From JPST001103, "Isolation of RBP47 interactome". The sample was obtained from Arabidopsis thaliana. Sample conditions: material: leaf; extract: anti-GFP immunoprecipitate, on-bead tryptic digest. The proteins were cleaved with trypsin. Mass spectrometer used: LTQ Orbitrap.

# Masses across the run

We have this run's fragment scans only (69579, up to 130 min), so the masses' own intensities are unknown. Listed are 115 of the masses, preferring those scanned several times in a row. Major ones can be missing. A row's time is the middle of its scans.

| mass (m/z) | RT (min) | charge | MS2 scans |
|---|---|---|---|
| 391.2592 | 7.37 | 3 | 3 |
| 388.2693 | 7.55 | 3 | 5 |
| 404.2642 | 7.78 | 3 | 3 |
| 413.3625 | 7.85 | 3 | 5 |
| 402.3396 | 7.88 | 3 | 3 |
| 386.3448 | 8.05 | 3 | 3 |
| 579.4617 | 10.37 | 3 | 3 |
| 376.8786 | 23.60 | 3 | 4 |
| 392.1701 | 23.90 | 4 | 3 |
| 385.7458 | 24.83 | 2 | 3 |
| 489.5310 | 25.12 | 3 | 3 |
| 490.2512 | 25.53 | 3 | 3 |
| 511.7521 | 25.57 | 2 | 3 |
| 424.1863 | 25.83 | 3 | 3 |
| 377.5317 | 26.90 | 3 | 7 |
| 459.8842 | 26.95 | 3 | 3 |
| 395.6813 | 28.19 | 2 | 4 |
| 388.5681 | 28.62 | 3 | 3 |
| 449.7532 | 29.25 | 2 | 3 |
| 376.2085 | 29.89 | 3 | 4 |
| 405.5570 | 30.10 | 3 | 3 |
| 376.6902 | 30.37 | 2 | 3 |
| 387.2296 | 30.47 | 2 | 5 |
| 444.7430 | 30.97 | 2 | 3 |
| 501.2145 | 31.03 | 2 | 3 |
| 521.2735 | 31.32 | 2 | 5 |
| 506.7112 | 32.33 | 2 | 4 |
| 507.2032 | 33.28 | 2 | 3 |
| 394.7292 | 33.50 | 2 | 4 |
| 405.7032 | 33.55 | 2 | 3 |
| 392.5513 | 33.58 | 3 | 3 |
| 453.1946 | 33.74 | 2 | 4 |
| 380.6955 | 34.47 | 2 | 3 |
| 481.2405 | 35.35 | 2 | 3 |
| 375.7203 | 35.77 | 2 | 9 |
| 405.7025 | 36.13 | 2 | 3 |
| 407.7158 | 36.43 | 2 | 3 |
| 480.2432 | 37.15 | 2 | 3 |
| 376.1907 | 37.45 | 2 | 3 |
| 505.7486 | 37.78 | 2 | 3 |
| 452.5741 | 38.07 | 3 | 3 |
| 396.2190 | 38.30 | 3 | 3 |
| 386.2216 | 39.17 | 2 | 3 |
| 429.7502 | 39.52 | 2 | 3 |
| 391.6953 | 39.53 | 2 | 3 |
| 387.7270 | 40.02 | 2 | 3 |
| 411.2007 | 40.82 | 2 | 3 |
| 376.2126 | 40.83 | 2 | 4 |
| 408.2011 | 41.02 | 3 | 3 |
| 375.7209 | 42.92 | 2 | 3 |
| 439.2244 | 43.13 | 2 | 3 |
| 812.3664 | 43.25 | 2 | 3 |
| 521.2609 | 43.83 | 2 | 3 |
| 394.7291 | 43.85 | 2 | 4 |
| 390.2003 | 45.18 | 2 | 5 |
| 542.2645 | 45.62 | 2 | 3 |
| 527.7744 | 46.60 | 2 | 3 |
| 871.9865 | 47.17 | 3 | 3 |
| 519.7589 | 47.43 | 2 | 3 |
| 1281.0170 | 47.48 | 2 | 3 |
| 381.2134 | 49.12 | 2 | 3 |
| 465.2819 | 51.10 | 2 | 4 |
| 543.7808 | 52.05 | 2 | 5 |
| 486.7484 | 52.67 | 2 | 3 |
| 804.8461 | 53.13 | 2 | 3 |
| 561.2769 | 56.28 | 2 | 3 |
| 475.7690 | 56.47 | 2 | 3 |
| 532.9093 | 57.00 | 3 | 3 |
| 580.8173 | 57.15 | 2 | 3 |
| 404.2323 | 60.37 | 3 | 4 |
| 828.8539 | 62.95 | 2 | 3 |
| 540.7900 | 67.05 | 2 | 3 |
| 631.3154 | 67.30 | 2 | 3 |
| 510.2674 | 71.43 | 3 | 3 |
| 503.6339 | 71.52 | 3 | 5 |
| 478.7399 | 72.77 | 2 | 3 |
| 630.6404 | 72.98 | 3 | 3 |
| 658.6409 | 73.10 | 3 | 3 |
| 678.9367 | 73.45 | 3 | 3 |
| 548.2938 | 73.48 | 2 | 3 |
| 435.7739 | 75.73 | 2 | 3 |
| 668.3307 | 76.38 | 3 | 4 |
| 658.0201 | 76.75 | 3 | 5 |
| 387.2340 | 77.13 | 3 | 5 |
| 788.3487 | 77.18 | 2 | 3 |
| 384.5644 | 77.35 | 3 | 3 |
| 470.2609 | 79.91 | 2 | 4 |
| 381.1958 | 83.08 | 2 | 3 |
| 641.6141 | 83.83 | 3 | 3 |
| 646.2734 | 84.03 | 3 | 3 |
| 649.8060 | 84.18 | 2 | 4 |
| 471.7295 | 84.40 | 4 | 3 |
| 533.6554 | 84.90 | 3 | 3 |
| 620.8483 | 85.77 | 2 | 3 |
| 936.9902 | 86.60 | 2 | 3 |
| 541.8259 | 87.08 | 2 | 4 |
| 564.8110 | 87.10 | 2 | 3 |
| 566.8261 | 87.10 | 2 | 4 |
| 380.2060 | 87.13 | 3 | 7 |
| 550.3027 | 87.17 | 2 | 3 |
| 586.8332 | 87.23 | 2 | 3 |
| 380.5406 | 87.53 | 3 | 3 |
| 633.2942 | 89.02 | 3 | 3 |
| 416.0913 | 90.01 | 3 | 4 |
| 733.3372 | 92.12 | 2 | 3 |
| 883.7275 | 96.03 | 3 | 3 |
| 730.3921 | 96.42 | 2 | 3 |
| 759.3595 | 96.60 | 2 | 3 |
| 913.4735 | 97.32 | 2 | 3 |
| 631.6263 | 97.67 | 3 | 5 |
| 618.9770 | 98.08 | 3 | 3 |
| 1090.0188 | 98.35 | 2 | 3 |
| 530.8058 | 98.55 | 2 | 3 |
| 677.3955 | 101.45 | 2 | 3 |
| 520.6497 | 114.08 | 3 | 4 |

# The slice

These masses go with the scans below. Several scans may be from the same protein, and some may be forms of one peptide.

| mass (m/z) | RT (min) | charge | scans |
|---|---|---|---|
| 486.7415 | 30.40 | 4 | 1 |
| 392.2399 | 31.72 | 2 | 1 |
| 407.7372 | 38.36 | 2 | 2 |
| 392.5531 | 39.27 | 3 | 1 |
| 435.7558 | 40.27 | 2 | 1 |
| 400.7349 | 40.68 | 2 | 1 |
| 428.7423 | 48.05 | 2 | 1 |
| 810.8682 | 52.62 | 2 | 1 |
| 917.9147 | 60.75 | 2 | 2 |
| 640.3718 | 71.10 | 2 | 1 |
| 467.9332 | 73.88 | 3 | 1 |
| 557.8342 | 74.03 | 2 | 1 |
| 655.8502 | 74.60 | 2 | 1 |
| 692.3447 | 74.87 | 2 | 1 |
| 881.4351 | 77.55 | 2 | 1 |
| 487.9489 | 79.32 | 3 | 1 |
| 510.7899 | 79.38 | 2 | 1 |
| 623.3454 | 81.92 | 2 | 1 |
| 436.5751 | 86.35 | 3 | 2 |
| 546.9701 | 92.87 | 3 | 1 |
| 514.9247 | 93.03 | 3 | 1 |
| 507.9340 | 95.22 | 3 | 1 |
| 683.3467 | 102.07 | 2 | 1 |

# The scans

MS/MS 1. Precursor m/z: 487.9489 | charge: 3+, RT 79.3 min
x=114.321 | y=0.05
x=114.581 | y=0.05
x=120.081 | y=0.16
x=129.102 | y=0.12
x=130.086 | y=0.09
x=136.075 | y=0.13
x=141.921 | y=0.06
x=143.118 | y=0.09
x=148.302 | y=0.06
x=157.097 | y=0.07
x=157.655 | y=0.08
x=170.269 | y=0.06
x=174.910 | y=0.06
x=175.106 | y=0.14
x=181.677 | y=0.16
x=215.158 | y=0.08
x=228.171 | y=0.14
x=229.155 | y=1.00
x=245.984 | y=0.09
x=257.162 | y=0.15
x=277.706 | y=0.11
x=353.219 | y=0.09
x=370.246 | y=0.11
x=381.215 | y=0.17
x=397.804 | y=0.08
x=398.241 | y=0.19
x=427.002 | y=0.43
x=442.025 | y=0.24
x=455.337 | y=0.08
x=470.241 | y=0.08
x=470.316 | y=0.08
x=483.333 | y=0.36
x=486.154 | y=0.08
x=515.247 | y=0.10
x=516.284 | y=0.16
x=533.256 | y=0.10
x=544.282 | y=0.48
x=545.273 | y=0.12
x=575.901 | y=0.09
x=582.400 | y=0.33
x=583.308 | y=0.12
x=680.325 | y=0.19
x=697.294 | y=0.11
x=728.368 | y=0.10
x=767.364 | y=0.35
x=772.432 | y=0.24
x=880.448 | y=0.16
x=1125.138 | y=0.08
Interpreted peaks:
b2-H2O++	120.08
y1-H2O	129.10
y1-NH3	130.09
b2	257.16
b3-NH3	353.22
b3	370.25
b5	582.40
y7	880.45
Proposed sequence: KQLVLAEEFEKK (confidence 50%)
From: hypothetical protein (AT9943_LOCUS14487, A0A7G2EV87), if the peptide is right

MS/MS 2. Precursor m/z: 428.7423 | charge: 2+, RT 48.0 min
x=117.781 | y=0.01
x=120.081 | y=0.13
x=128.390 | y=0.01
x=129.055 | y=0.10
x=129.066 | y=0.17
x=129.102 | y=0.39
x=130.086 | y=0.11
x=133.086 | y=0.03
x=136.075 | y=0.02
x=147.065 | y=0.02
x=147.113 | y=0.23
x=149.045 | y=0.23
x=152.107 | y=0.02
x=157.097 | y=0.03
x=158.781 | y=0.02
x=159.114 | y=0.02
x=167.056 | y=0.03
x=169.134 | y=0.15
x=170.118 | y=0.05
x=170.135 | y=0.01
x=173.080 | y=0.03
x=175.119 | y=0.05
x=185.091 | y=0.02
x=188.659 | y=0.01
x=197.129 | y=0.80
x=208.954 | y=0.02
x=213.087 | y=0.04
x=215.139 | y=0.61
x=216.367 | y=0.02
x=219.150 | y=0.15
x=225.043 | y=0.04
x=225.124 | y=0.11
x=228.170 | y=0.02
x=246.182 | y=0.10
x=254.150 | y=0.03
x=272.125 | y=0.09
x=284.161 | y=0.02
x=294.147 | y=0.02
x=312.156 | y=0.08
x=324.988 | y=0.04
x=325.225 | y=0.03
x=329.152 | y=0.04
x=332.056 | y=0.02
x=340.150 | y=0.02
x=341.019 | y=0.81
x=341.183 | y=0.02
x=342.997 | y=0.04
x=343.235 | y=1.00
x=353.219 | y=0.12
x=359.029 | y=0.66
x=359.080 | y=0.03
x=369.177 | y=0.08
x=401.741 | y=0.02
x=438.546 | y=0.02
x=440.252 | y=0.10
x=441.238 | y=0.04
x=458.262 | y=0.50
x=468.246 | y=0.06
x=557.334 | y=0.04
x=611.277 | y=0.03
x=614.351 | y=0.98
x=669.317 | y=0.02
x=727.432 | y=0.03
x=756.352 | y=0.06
Interpreted peaks:
y1-H2O	129.10
y1-NH3	130.09
y1	147.11
int GV	157.10
int PV-CO	169.13
int PV-CO iso1	170.14
int DP-CO	185.09
int PV	197.13
int DP	213.09
a2	215.14
b2-H2O	225.12
y2-H2O	228.17
y2	246.18
int GVD	272.13
int VDP	312.16
y3-H2O	325.23
y3	343.24
int GVDP	369.18
y4-H2O	440.25
y4-NH3	441.24
y4	458.26
y5	557.33
y6	614.35
y7	727.43
Proposed sequence: EIGVDPVK (confidence 99%)
From: Nucleolar protein (At1g63810, Q0WVM5)

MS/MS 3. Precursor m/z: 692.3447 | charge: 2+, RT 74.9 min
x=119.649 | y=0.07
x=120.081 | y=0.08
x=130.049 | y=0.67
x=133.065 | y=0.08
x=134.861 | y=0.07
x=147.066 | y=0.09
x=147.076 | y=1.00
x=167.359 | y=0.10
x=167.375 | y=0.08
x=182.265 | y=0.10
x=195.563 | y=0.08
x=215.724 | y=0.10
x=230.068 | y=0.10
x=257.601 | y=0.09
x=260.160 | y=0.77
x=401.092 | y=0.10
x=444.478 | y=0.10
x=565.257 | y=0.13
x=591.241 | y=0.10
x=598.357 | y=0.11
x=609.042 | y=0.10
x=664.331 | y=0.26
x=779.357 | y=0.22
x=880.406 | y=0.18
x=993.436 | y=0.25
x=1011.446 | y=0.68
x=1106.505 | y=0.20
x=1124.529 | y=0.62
Interpreted peaks:
F immonium	120.08
y1-NH3	130.05
y1	147.08
y2	260.16
b5	565.26
b6	664.33
b7	779.36
b8	880.41
b9-H2O	993.44
b9	1011.45
b10	1124.53
Proposed sequence: FSSDKVDTMIIQ (confidence 99%)
From: Probable nucleolar protein 5-2 (NOP5-2, Q9MAB3) (or a close relative)

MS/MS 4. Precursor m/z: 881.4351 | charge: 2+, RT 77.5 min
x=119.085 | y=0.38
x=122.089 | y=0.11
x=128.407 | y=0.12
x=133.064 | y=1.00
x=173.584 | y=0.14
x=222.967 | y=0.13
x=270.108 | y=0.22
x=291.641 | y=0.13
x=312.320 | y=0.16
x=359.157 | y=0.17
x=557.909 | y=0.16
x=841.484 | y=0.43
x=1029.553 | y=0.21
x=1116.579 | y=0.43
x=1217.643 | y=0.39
Interpreted peaks:
b3-H2O	270.11
b4	359.16
y7	841.48
y9	1029.55
y10	1116.58
y11	1217.64
Proposed sequence: ASEAWTSTSPNLLEQK (confidence 90%)
From: Nucleolar protein (At1g63810, Q0WVM5)

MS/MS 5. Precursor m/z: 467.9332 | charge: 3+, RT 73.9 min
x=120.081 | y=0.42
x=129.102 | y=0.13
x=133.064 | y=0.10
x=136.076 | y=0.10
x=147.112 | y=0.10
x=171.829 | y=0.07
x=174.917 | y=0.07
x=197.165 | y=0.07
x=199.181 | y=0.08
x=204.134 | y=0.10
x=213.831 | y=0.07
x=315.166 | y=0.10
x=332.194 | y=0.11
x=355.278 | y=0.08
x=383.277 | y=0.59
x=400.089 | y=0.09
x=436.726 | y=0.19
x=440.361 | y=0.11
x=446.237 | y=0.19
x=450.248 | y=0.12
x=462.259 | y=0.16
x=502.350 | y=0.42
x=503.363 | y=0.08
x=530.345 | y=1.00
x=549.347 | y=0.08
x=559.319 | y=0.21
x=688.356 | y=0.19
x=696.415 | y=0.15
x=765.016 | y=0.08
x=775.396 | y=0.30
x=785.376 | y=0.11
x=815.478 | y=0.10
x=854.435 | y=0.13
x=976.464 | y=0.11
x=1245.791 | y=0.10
Interpreted peaks:
F immonium	120.08
y1-H2O	129.10
y1	147.11
y2	204.13
y3-NH3	315.17
y3	332.19
a3	355.28
b3	383.28
y8++	436.73
y4	446.24
precursor-NH3+++	462.26
a4	502.35
b4	530.35
y5	559.32
y6	688.36
b6-H2O	696.42
y7	775.40
y8-H2O	854.44
Proposed sequence: RLLFPSELNQGK (confidence 99%)
From: Nucleolar protein (At1g63810, Q0WVM5)

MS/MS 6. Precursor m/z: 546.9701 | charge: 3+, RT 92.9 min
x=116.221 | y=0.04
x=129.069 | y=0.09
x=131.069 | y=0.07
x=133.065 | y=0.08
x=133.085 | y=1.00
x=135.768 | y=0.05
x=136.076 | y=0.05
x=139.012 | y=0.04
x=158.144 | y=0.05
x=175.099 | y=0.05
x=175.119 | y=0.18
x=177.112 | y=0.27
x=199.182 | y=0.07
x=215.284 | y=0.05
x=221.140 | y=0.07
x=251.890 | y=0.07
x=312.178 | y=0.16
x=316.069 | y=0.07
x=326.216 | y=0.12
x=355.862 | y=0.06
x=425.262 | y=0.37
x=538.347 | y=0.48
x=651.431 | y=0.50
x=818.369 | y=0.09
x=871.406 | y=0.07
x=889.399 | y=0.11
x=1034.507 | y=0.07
Interpreted peaks:
Y immonium	136.08
y1	175.12
y2	312.18
y5++	326.22
y3	425.26
y4	538.35
y5	651.43
b7	818.37
b8-H2O	871.41
b8	889.40
Proposed sequence: TPLNNYDAVILLHR (confidence 99%)
From: Nucleolar protein (At1g63810, Q0WVM5)

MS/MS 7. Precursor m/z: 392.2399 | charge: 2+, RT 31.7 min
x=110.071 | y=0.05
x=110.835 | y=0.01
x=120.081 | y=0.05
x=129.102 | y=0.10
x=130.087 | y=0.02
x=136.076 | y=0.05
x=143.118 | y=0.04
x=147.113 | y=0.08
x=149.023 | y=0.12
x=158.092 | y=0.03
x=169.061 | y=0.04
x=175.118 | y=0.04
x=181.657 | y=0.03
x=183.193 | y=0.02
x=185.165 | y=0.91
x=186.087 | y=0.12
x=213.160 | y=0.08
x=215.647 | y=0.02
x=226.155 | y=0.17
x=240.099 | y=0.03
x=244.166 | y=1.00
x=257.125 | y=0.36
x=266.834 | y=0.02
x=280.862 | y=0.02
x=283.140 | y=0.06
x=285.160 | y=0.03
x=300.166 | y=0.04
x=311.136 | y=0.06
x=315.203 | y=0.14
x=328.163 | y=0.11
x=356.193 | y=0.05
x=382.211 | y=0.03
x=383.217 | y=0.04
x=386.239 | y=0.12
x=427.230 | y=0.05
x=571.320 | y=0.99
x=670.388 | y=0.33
Interpreted peaks:
y1-H2O	129.10
y1-NH3	130.09
y1	147.11
int GQ-CO	158.09
a2	185.17
int GQ	186.09
b2	213.16
y2-H2O	226.16
y2	244.17
int GQA	257.13
y3	315.20
int GQAA	328.16
int VGQA	356.19
y4	386.24
y6	571.32
y7	670.39
Proposed sequence: LVGQAAPK (confidence 99%)
From: Probable nucleolar protein 5-2 (NOP5-2, Q9MAB3)

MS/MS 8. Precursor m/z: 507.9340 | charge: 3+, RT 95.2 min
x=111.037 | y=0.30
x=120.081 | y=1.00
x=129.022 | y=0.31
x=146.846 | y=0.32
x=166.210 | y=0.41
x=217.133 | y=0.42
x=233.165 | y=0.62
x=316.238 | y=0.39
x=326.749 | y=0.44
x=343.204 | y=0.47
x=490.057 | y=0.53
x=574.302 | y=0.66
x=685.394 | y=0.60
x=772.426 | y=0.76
Interpreted peaks:
F immonium	120.08
a2	233.17
y6++	343.20
y10++	574.30
y6	685.39
y7	772.43
Proposed sequence: LFNPFMSPGDLKR (confidence 90%)
From: Nucleolar protein (At1g63810, Q0WVM5)

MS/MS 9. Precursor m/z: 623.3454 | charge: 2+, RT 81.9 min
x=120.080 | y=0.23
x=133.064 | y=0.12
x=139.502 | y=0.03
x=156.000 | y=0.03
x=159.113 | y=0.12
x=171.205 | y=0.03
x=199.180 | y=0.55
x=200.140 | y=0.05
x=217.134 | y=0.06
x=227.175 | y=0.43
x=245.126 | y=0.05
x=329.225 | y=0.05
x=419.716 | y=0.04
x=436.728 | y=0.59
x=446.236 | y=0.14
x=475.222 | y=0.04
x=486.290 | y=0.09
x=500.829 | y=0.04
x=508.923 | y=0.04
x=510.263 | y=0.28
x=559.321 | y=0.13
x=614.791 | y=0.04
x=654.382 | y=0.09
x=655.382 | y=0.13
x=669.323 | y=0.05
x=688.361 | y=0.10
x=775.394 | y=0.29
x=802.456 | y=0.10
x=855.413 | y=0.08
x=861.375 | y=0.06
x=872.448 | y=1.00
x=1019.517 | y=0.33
Compared with scan 5, this peptide measures about 156.10 Da lighter. Shared peaks include that scan's y4, y5, y6, y7 and y8++. Moved by the same mass: scan 5's b3 to 227.18 (b2 here).
Interpreted peaks:
F immonium	120.08
a2	199.18
b2	227.18
y8++	436.73
y4	446.24
y9++	510.26
y5	559.32
int PSELNQ	669.32
y6	688.36
y7	775.39
y8	872.45
y9	1019.52
Proposed sequence: LLFPSELNQGK (confidence 99%)
From: Nucleolar protein (At1g63810, Q0WVM5)

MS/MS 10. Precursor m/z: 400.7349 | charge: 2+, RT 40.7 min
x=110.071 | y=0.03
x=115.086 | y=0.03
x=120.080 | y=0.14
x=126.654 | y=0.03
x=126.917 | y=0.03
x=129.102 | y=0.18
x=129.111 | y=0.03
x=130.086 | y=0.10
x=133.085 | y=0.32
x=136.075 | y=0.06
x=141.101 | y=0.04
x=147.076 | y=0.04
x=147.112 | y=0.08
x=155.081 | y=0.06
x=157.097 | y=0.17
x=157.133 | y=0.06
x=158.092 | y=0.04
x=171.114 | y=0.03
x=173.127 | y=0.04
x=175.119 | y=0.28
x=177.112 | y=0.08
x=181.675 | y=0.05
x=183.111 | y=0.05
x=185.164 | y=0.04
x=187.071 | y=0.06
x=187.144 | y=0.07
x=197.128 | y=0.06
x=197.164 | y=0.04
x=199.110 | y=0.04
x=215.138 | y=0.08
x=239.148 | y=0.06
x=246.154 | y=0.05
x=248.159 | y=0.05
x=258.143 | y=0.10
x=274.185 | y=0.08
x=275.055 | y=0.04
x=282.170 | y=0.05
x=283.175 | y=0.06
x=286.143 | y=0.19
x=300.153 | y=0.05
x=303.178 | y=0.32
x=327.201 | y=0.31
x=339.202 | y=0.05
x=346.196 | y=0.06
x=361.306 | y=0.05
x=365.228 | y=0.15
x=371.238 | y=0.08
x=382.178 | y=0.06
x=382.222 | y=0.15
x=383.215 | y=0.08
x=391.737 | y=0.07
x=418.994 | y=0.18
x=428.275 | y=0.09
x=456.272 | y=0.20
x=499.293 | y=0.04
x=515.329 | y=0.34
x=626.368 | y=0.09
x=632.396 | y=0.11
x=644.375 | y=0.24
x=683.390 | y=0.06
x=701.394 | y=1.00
Interpreted peaks:
a2	129.10
b2	157.10
y1-NH3	158.09
y1	175.12
int GE	187.07
y2	246.15
a3	258.14
b3	286.14
int GEL	300.15
y3	303.18
y5	515.33
y6-H2O	626.37
y6	644.38
y7-H2O	683.39
y7	701.39
Proposed sequence: VGELVGAR (confidence 99%)
From: Probable nucleolar protein 5-2 (NOP5-2, Q9MAB3) (or a close relative)

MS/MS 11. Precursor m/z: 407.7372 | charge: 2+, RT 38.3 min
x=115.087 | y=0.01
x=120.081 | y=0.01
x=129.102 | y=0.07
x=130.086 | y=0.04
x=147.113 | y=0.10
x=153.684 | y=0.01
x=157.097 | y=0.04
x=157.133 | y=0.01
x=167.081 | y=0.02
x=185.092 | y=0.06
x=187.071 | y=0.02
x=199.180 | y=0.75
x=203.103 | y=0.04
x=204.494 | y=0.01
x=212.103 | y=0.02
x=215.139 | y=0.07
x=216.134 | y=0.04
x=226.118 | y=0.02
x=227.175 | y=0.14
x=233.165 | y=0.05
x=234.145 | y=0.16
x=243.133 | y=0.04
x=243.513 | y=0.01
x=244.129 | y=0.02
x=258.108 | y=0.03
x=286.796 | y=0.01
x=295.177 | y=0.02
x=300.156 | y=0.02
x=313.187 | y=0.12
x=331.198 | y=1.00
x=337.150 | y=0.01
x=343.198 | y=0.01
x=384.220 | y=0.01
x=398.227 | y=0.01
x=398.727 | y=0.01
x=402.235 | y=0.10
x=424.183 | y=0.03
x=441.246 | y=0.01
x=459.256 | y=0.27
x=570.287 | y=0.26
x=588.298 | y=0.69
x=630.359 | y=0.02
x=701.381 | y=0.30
Interpreted peaks:
y1-H2O	129.10
y1-NH3	130.09
y1	147.11
int PS-CO	157.10
int PS-H2O	167.08
int PS	185.09
int EG	187.07
a2	199.18
int LE-CO	215.14
y2-H2O	216.13
int GAP	226.12
b2	227.18
y2	234.15
int LE	243.13
int EGA	258.11
int LEG	300.16
y3-H2O	313.19
y3	331.20
y4-H2O	384.22
y4	402.24
y5-H2O	441.25
y5	459.26
y6-H2O	570.29
y6	588.30
y7	701.38
Proposed sequence: LLEGAPSK (confidence 99%)
From: Probable nucleolar protein 5-2 (NOP5-2, Q9MAB3)

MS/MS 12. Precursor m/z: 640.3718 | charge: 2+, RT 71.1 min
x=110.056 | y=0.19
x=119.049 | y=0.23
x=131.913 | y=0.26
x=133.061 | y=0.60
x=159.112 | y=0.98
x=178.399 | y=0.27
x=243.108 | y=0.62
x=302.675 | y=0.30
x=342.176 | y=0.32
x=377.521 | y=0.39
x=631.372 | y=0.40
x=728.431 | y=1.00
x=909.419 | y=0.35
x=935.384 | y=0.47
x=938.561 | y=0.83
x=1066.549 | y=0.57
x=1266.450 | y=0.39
Interpreted peaks:
b2	243.11
b3	342.18
y6	631.37
y7	728.43
y9	938.56
Proposed sequence: QNVPLPAAITQK (confidence 90%)
From: Transcription initiation factor IIE subunit beta (At4g20330, A0A178UVI2)

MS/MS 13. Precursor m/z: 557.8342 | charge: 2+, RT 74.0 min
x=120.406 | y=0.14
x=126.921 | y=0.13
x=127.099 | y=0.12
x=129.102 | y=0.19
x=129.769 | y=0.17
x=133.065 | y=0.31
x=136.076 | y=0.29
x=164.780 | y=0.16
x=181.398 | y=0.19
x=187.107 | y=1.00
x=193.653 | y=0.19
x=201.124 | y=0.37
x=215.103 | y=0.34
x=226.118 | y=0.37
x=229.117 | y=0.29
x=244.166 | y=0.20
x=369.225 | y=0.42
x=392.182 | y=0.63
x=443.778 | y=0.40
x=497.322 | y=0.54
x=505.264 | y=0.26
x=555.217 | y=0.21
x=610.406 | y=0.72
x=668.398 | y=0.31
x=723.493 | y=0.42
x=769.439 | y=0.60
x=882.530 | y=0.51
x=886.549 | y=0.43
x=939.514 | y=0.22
Interpreted peaks:
Y immonium	136.08
a2	201.12
b2	229.12
y3	369.23
b3	392.18
y7++	443.78
y4	497.32
b4	505.26
y5	610.41
y6	723.49
y7	886.55
Proposed sequence: DIYLLKPPR (confidence 99%)
From: Nucleolar protein (At1g63810, Q0WVM5)

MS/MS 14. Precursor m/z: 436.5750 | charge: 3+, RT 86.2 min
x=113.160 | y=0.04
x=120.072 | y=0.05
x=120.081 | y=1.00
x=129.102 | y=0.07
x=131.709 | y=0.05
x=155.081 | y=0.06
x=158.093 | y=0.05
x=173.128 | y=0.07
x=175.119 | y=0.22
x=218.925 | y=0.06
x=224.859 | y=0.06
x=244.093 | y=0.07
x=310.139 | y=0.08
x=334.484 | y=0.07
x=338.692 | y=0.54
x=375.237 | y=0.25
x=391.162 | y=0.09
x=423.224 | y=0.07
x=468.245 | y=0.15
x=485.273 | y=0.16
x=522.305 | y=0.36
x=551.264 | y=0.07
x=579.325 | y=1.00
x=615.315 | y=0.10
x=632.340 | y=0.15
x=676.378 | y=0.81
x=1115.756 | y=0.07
Interpreted peaks:
F immonium	120.08
int PG	155.08
y1-NH3	158.09
y1	175.12
int DQ	244.09
y6++	338.69
y3	375.24
int DQF	391.16
b4-NH3	468.25
b4	485.27
y4	522.31
y5	579.33
b5-NH3	615.32
b5	632.34
y6	676.38
Proposed sequence: KLDQFPGFSIR (confidence 99%)
From: Nucleolar protein (At1g63810, Q0WVM5)

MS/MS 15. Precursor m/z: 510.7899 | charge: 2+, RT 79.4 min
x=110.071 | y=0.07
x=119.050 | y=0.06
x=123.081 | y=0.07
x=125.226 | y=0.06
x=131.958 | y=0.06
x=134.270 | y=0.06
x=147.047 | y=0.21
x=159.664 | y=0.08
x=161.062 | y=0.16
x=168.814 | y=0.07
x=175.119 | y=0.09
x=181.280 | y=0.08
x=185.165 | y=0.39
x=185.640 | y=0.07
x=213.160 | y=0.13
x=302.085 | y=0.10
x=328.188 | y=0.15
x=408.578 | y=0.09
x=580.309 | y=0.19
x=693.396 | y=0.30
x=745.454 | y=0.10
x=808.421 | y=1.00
Interpreted peaks:
y1	175.12
a2	185.17
b2	213.16
b3	328.19
y4	580.31
y5	693.40
y6	808.42
Proposed sequence: VIDLLYER (confidence 99%)
From: Transcription initiation factor IIE subunit beta (At4g20330, A0A178UVI2)

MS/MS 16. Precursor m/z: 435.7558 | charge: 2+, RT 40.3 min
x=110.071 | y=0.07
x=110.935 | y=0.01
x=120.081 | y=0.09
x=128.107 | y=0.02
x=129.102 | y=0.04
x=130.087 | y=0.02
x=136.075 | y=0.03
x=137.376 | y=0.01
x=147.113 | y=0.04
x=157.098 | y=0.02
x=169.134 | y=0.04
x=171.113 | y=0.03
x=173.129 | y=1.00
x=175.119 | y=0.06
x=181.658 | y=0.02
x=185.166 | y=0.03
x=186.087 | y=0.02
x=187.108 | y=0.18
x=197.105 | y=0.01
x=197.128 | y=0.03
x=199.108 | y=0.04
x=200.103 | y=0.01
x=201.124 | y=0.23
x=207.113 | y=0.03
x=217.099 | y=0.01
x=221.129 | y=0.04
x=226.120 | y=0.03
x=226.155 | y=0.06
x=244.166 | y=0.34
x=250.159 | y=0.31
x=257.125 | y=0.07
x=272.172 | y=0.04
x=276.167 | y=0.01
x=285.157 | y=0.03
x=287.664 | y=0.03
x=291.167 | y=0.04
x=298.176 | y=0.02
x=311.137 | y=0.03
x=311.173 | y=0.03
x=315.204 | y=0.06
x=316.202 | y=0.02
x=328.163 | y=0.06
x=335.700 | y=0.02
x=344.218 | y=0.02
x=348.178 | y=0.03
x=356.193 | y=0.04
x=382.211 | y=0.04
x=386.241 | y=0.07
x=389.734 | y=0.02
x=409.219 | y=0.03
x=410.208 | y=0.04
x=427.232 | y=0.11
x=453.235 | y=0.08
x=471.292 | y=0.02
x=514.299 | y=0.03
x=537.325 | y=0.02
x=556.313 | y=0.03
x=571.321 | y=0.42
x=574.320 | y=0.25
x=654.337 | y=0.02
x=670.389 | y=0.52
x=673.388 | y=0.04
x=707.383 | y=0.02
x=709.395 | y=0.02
Compared with scan 7, this peptide measures about 87.03 Da heavier. The peaks in common include scan 7's y1, y2, y3, y4, y6 and y7.
Interpreted peaks:
y1-H2O	129.10
y1-NH3	130.09
y1	147.11
int VG	157.10
a2	173.13
int GQ	186.09
int QA	200.10
b2	201.12
y2-H2O	226.16
y2	244.17
int GQA	257.13
int VGQ	285.16
y3-NH3	298.18
y3	315.20
int GQAA	328.16
y7++	335.70
int VGQA	356.19
y4	386.24
y5	514.30
b6	556.31
y6	571.32
y7	670.39
Proposed sequence: SLVGQAAPK (confidence 99%)
From: Probable nucleolar protein 5-2 (NOP5-2, Q9MAB3)

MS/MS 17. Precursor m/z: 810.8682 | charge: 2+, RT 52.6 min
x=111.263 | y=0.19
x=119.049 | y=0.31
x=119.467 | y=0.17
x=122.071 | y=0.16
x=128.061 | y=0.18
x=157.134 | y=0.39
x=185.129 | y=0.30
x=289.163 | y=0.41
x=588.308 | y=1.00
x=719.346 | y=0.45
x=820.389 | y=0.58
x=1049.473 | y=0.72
Interpreted peaks:
a2	157.13
b2	185.13
y2	289.16
y5	588.31
y6	719.35
y7	820.39
y9	1049.47
Proposed sequence: ALGDSQDNTMGLENR (confidence 90%)
From: Probable nucleolar protein 5-2 (NOP5-2, Q9MAB3)

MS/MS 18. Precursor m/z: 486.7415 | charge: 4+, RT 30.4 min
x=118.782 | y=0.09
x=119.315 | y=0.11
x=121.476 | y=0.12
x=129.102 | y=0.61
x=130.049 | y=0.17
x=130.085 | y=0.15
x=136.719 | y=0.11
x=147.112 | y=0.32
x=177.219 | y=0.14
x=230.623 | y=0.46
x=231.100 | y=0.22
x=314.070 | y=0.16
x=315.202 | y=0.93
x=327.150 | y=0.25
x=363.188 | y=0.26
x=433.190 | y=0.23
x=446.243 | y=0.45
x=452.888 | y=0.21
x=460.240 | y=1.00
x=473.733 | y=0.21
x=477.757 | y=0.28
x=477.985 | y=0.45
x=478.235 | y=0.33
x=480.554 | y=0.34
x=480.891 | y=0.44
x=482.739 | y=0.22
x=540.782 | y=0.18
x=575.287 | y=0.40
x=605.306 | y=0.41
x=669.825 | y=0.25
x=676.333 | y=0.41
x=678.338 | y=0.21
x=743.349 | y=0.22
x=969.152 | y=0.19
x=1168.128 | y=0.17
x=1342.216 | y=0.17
Interpreted peaks:
b2++	129.10
y1-NH3	130.09
y1	147.11
y4++	230.62
y3	363.19
y4	460.24
b9-NH3++	540.78
b10-NH3++	605.31
b11-NH3++	669.83
b11++	678.34
Proposed sequence: KKVEEEKPEEEEPSEK (confidence 90%)
From: Probable nucleolar protein 5-2 (NOP5-2, Q9MAB3)

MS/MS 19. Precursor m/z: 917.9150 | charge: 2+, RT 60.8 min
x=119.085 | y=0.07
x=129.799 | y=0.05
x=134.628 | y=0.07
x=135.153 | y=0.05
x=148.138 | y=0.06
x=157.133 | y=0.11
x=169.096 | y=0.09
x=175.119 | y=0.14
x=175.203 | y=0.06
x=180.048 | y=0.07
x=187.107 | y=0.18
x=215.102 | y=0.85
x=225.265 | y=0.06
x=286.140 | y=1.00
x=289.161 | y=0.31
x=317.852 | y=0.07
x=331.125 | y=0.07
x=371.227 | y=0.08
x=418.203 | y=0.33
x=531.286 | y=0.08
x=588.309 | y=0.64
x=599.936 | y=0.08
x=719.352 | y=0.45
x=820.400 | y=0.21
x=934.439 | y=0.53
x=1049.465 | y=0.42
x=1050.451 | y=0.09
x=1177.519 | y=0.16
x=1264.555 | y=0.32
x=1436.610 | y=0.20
Against scan 17, this peptide measures about 214.09 Da heavier. Shared peaks include scan 17's y2, y5, y6, y7 and y9.
Interpreted peaks:
y1	175.12
a2	187.11
b2	215.10
b3	286.14
y2	289.16
int DSQ	331.13
y3	418.20
y4	531.29
y5	588.31
y6	719.35
y7	820.40
y8	934.44
y9	1049.47
y10	1177.52
y11	1264.56
y13	1436.61
Proposed sequence: VDALGDSQDNTMGLENR (confidence 99%)
From: Probable nucleolar protein 5-2 (NOP5-2, Q9MAB3)

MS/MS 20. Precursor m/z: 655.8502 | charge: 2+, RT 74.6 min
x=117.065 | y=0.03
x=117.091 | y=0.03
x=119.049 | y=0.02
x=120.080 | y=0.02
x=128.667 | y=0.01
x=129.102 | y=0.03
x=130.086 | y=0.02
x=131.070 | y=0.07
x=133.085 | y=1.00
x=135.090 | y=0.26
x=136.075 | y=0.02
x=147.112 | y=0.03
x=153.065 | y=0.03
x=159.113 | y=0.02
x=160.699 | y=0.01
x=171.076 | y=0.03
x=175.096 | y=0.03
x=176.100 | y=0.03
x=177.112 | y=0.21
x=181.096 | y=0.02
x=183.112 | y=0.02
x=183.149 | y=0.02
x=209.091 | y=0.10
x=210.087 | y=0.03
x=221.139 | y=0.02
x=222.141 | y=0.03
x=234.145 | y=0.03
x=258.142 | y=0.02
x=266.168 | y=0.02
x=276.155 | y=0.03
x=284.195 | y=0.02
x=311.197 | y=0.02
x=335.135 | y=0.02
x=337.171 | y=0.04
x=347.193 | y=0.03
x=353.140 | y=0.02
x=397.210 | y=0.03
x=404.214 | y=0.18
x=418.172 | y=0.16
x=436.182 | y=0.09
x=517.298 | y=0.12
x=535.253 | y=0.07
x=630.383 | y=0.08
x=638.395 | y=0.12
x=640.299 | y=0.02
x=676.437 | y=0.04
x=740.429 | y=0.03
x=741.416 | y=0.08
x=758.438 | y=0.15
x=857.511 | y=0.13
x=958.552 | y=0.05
Interpreted peaks:
y1-H2O	129.10
y1-NH3	130.09
y1	147.11
a2	181.10
b2	209.09
y2-H2O	258.14
y2	276.16
int ILG	284.20
b4-H2O	335.14
y3	347.19
b4	353.14
y4	404.21
b5-H2O	436.18
y5	517.30
b6-H2O	535.25
y6	630.38
y7-H2O	740.43
y7-NH3	741.42
y7	758.44
y8	857.51
y9	958.55
Proposed sequence: (pyro)-QPGSTVQILGAEK (confidence 99%)
From: Probable nucleolar protein 5-2 (NOP5-2, Q9MAB3) (or a close relative)

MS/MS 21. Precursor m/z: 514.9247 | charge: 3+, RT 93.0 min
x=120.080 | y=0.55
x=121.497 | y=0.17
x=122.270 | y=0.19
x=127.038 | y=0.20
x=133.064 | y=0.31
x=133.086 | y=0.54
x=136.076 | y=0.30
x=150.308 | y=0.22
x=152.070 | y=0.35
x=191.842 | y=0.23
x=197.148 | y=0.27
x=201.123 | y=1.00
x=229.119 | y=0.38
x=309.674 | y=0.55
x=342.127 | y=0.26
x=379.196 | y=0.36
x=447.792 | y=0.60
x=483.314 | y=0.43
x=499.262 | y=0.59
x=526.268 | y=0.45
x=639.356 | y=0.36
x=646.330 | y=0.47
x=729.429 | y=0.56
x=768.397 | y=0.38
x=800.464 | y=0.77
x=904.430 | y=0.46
Interpreted peaks:
F immonium	120.08
y3	379.20
b5	499.26
y4	526.27
y5	639.36
b6	646.33
y6	768.40
Proposed sequence: LRDGGFEEIFMTK (confidence 99%)
From: Nucleolar protein (At1g63810, Q0WVM5)

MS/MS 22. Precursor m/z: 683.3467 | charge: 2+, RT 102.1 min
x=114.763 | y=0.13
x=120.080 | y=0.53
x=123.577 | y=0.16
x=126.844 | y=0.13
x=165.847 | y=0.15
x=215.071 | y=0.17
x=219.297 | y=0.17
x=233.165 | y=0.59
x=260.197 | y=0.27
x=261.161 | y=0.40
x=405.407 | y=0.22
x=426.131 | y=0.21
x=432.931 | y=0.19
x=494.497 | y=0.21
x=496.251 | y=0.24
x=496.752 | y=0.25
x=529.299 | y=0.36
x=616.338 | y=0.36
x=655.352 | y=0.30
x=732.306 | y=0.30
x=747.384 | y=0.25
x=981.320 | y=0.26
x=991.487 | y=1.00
Relative to scan 8, the neutral mass is about 156.10 Da lighter. Shifted by that mass, divided by the ion's charge: that scan's y6 to 529.30 (y5 here), y7 to 616.34 (y6 here), y10++ to 496.25 (y9++ here).
Interpreted peaks:
F immonium	120.08
a2	233.17
y2	260.20
b2	261.16
y9++	496.25
y9++ iso1	496.75
y5	529.30
y6	616.34
y7	747.38
b9	991.49
Proposed sequence: LFNPFMSPGDLK (confidence 99%)
From: Nucleolar protein (At1g63810, Q0WVM5)

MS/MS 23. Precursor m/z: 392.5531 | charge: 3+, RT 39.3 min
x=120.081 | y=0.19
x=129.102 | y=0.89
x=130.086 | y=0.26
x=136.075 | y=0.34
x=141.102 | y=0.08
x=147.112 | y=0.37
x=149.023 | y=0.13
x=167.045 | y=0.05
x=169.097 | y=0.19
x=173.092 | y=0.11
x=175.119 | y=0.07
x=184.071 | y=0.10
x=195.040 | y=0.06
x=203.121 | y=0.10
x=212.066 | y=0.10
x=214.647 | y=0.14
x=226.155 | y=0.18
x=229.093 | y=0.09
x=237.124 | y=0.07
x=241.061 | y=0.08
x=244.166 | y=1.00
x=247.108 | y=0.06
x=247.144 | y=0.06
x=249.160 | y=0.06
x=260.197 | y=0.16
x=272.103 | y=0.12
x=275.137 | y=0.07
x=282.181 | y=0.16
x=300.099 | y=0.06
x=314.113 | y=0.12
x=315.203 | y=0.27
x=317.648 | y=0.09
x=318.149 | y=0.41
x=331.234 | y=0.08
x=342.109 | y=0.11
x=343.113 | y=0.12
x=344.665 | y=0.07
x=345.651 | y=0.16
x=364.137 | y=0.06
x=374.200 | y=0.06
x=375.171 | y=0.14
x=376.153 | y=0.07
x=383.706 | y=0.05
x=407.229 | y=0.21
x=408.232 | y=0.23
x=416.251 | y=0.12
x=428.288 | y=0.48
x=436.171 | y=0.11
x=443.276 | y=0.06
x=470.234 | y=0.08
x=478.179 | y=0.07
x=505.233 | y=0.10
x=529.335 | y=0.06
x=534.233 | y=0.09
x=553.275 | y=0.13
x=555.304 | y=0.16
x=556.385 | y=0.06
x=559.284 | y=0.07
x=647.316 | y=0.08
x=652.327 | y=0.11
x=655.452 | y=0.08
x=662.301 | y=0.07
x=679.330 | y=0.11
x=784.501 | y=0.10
Interpreted peaks:
y1-H2O	129.10
y1-NH3	130.09
y1	147.11
y3	315.20
y4	416.25
b6-CH4SO	470.23
y5	529.34
b6	534.23
b7	647.32
Proposed sequence: KM(ox)GSGGLITPAK (confidence 85%) or KM(ox)GSGGLITAPK (confidence 5%)
From: Probable nucleolar protein 5-2 (NOP5-2, Q9MAB3)

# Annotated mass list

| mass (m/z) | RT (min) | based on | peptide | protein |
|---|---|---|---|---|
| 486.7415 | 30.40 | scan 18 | KKVEEEKPEEEEPSEK | NOP5-2 |
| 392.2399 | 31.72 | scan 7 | LVGQAAPK | NOP5-2 |
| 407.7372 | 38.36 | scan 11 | LLEGAPSK | NOP5-2 |
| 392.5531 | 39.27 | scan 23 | KM(ox)GSGGLITPAK | NOP5-2 |
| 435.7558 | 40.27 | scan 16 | SLVGQAAPK | NOP5-2 |
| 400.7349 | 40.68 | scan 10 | VGELVGAR | NOP5-2 (or a close relative) |
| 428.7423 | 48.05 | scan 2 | EIGVDPVK | Nucleolar protein (Q0WVM5) |
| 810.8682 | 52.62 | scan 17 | ALGDSQDNTMGLENR | NOP5-2 |
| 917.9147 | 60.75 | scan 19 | VDALGDSQDNTMGLENR | NOP5-2 |
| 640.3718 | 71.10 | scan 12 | QNVPLPAAITQK | Transcription initiation factor IIE subunit beta (A0A178UVI2) |
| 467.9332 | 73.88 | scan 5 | RLLFPSELNQGK | Nucleolar protein (Q0WVM5) |
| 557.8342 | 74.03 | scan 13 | DIYLLKPPR | Nucleolar protein (Q0WVM5) |
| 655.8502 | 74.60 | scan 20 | (pyro)-QPGSTVQILGAEK | NOP5-2 (or a close relative) |
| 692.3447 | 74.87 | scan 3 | FSSDKVDTMIIQ | NOP5-2 (or a close relative) |
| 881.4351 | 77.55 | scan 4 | ASEAWTSTSPNLLEQK | Nucleolar protein (Q0WVM5) |
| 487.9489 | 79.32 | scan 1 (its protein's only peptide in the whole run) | KQLVLAEEFEKK (only a guess) | hypothetical protein (A0A7G2EV87), if the peptide is right (rests on one peptide) |
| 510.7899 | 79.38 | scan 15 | VIDLLYER | Transcription initiation factor IIE subunit beta (A0A178UVI2) |
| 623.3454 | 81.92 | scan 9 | LLFPSELNQGK | Nucleolar protein (Q0WVM5) |
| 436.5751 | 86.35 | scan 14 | KLDQFPGFSIR | Nucleolar protein (Q0WVM5) |
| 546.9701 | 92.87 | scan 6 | TPLNNYDAVILLHR | Nucleolar protein (Q0WVM5) |
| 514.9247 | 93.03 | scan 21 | LRDGGFEEIFMTK | Nucleolar protein (Q0WVM5) |
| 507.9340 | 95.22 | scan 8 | LFNPFMSPGDLKR | Nucleolar protein (Q0WVM5) |
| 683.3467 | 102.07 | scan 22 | LFNPFMSPGDLK | Nucleolar protein (Q0WVM5) |

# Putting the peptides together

- Scans 2, 4, 5, 6, 8, 9, 13, 14, 21 and 22: 10 peptides of Nucleolar protein (At1g63810, Q0WVM5). These scans cover residues 164-174, 366-378, 707-714, 856-871, 904-917, 925-936, 946-958 and 1043-1051 of its 1053 residues.
- Scans 3, 7, 10, 11, 16, 17, 18, 19, 20 and 23: 10 peptides of Probable nucleolar protein 5-2 (NOP5-2, Q9MAB3). These scans cover residues 64-71, 152-163, 289-296, 310-322, 344-352, 371-387, 423-434 and 464-479 of its 533 residues. 3 of the peptides could also come from a close relative.
- Scans 12 and 15: 2 peptides of Transcription initiation factor IIE subunit beta (At4g20330, A0A178UVI2). These scans cover residues 36-47 and 81-88 of its 286 residues.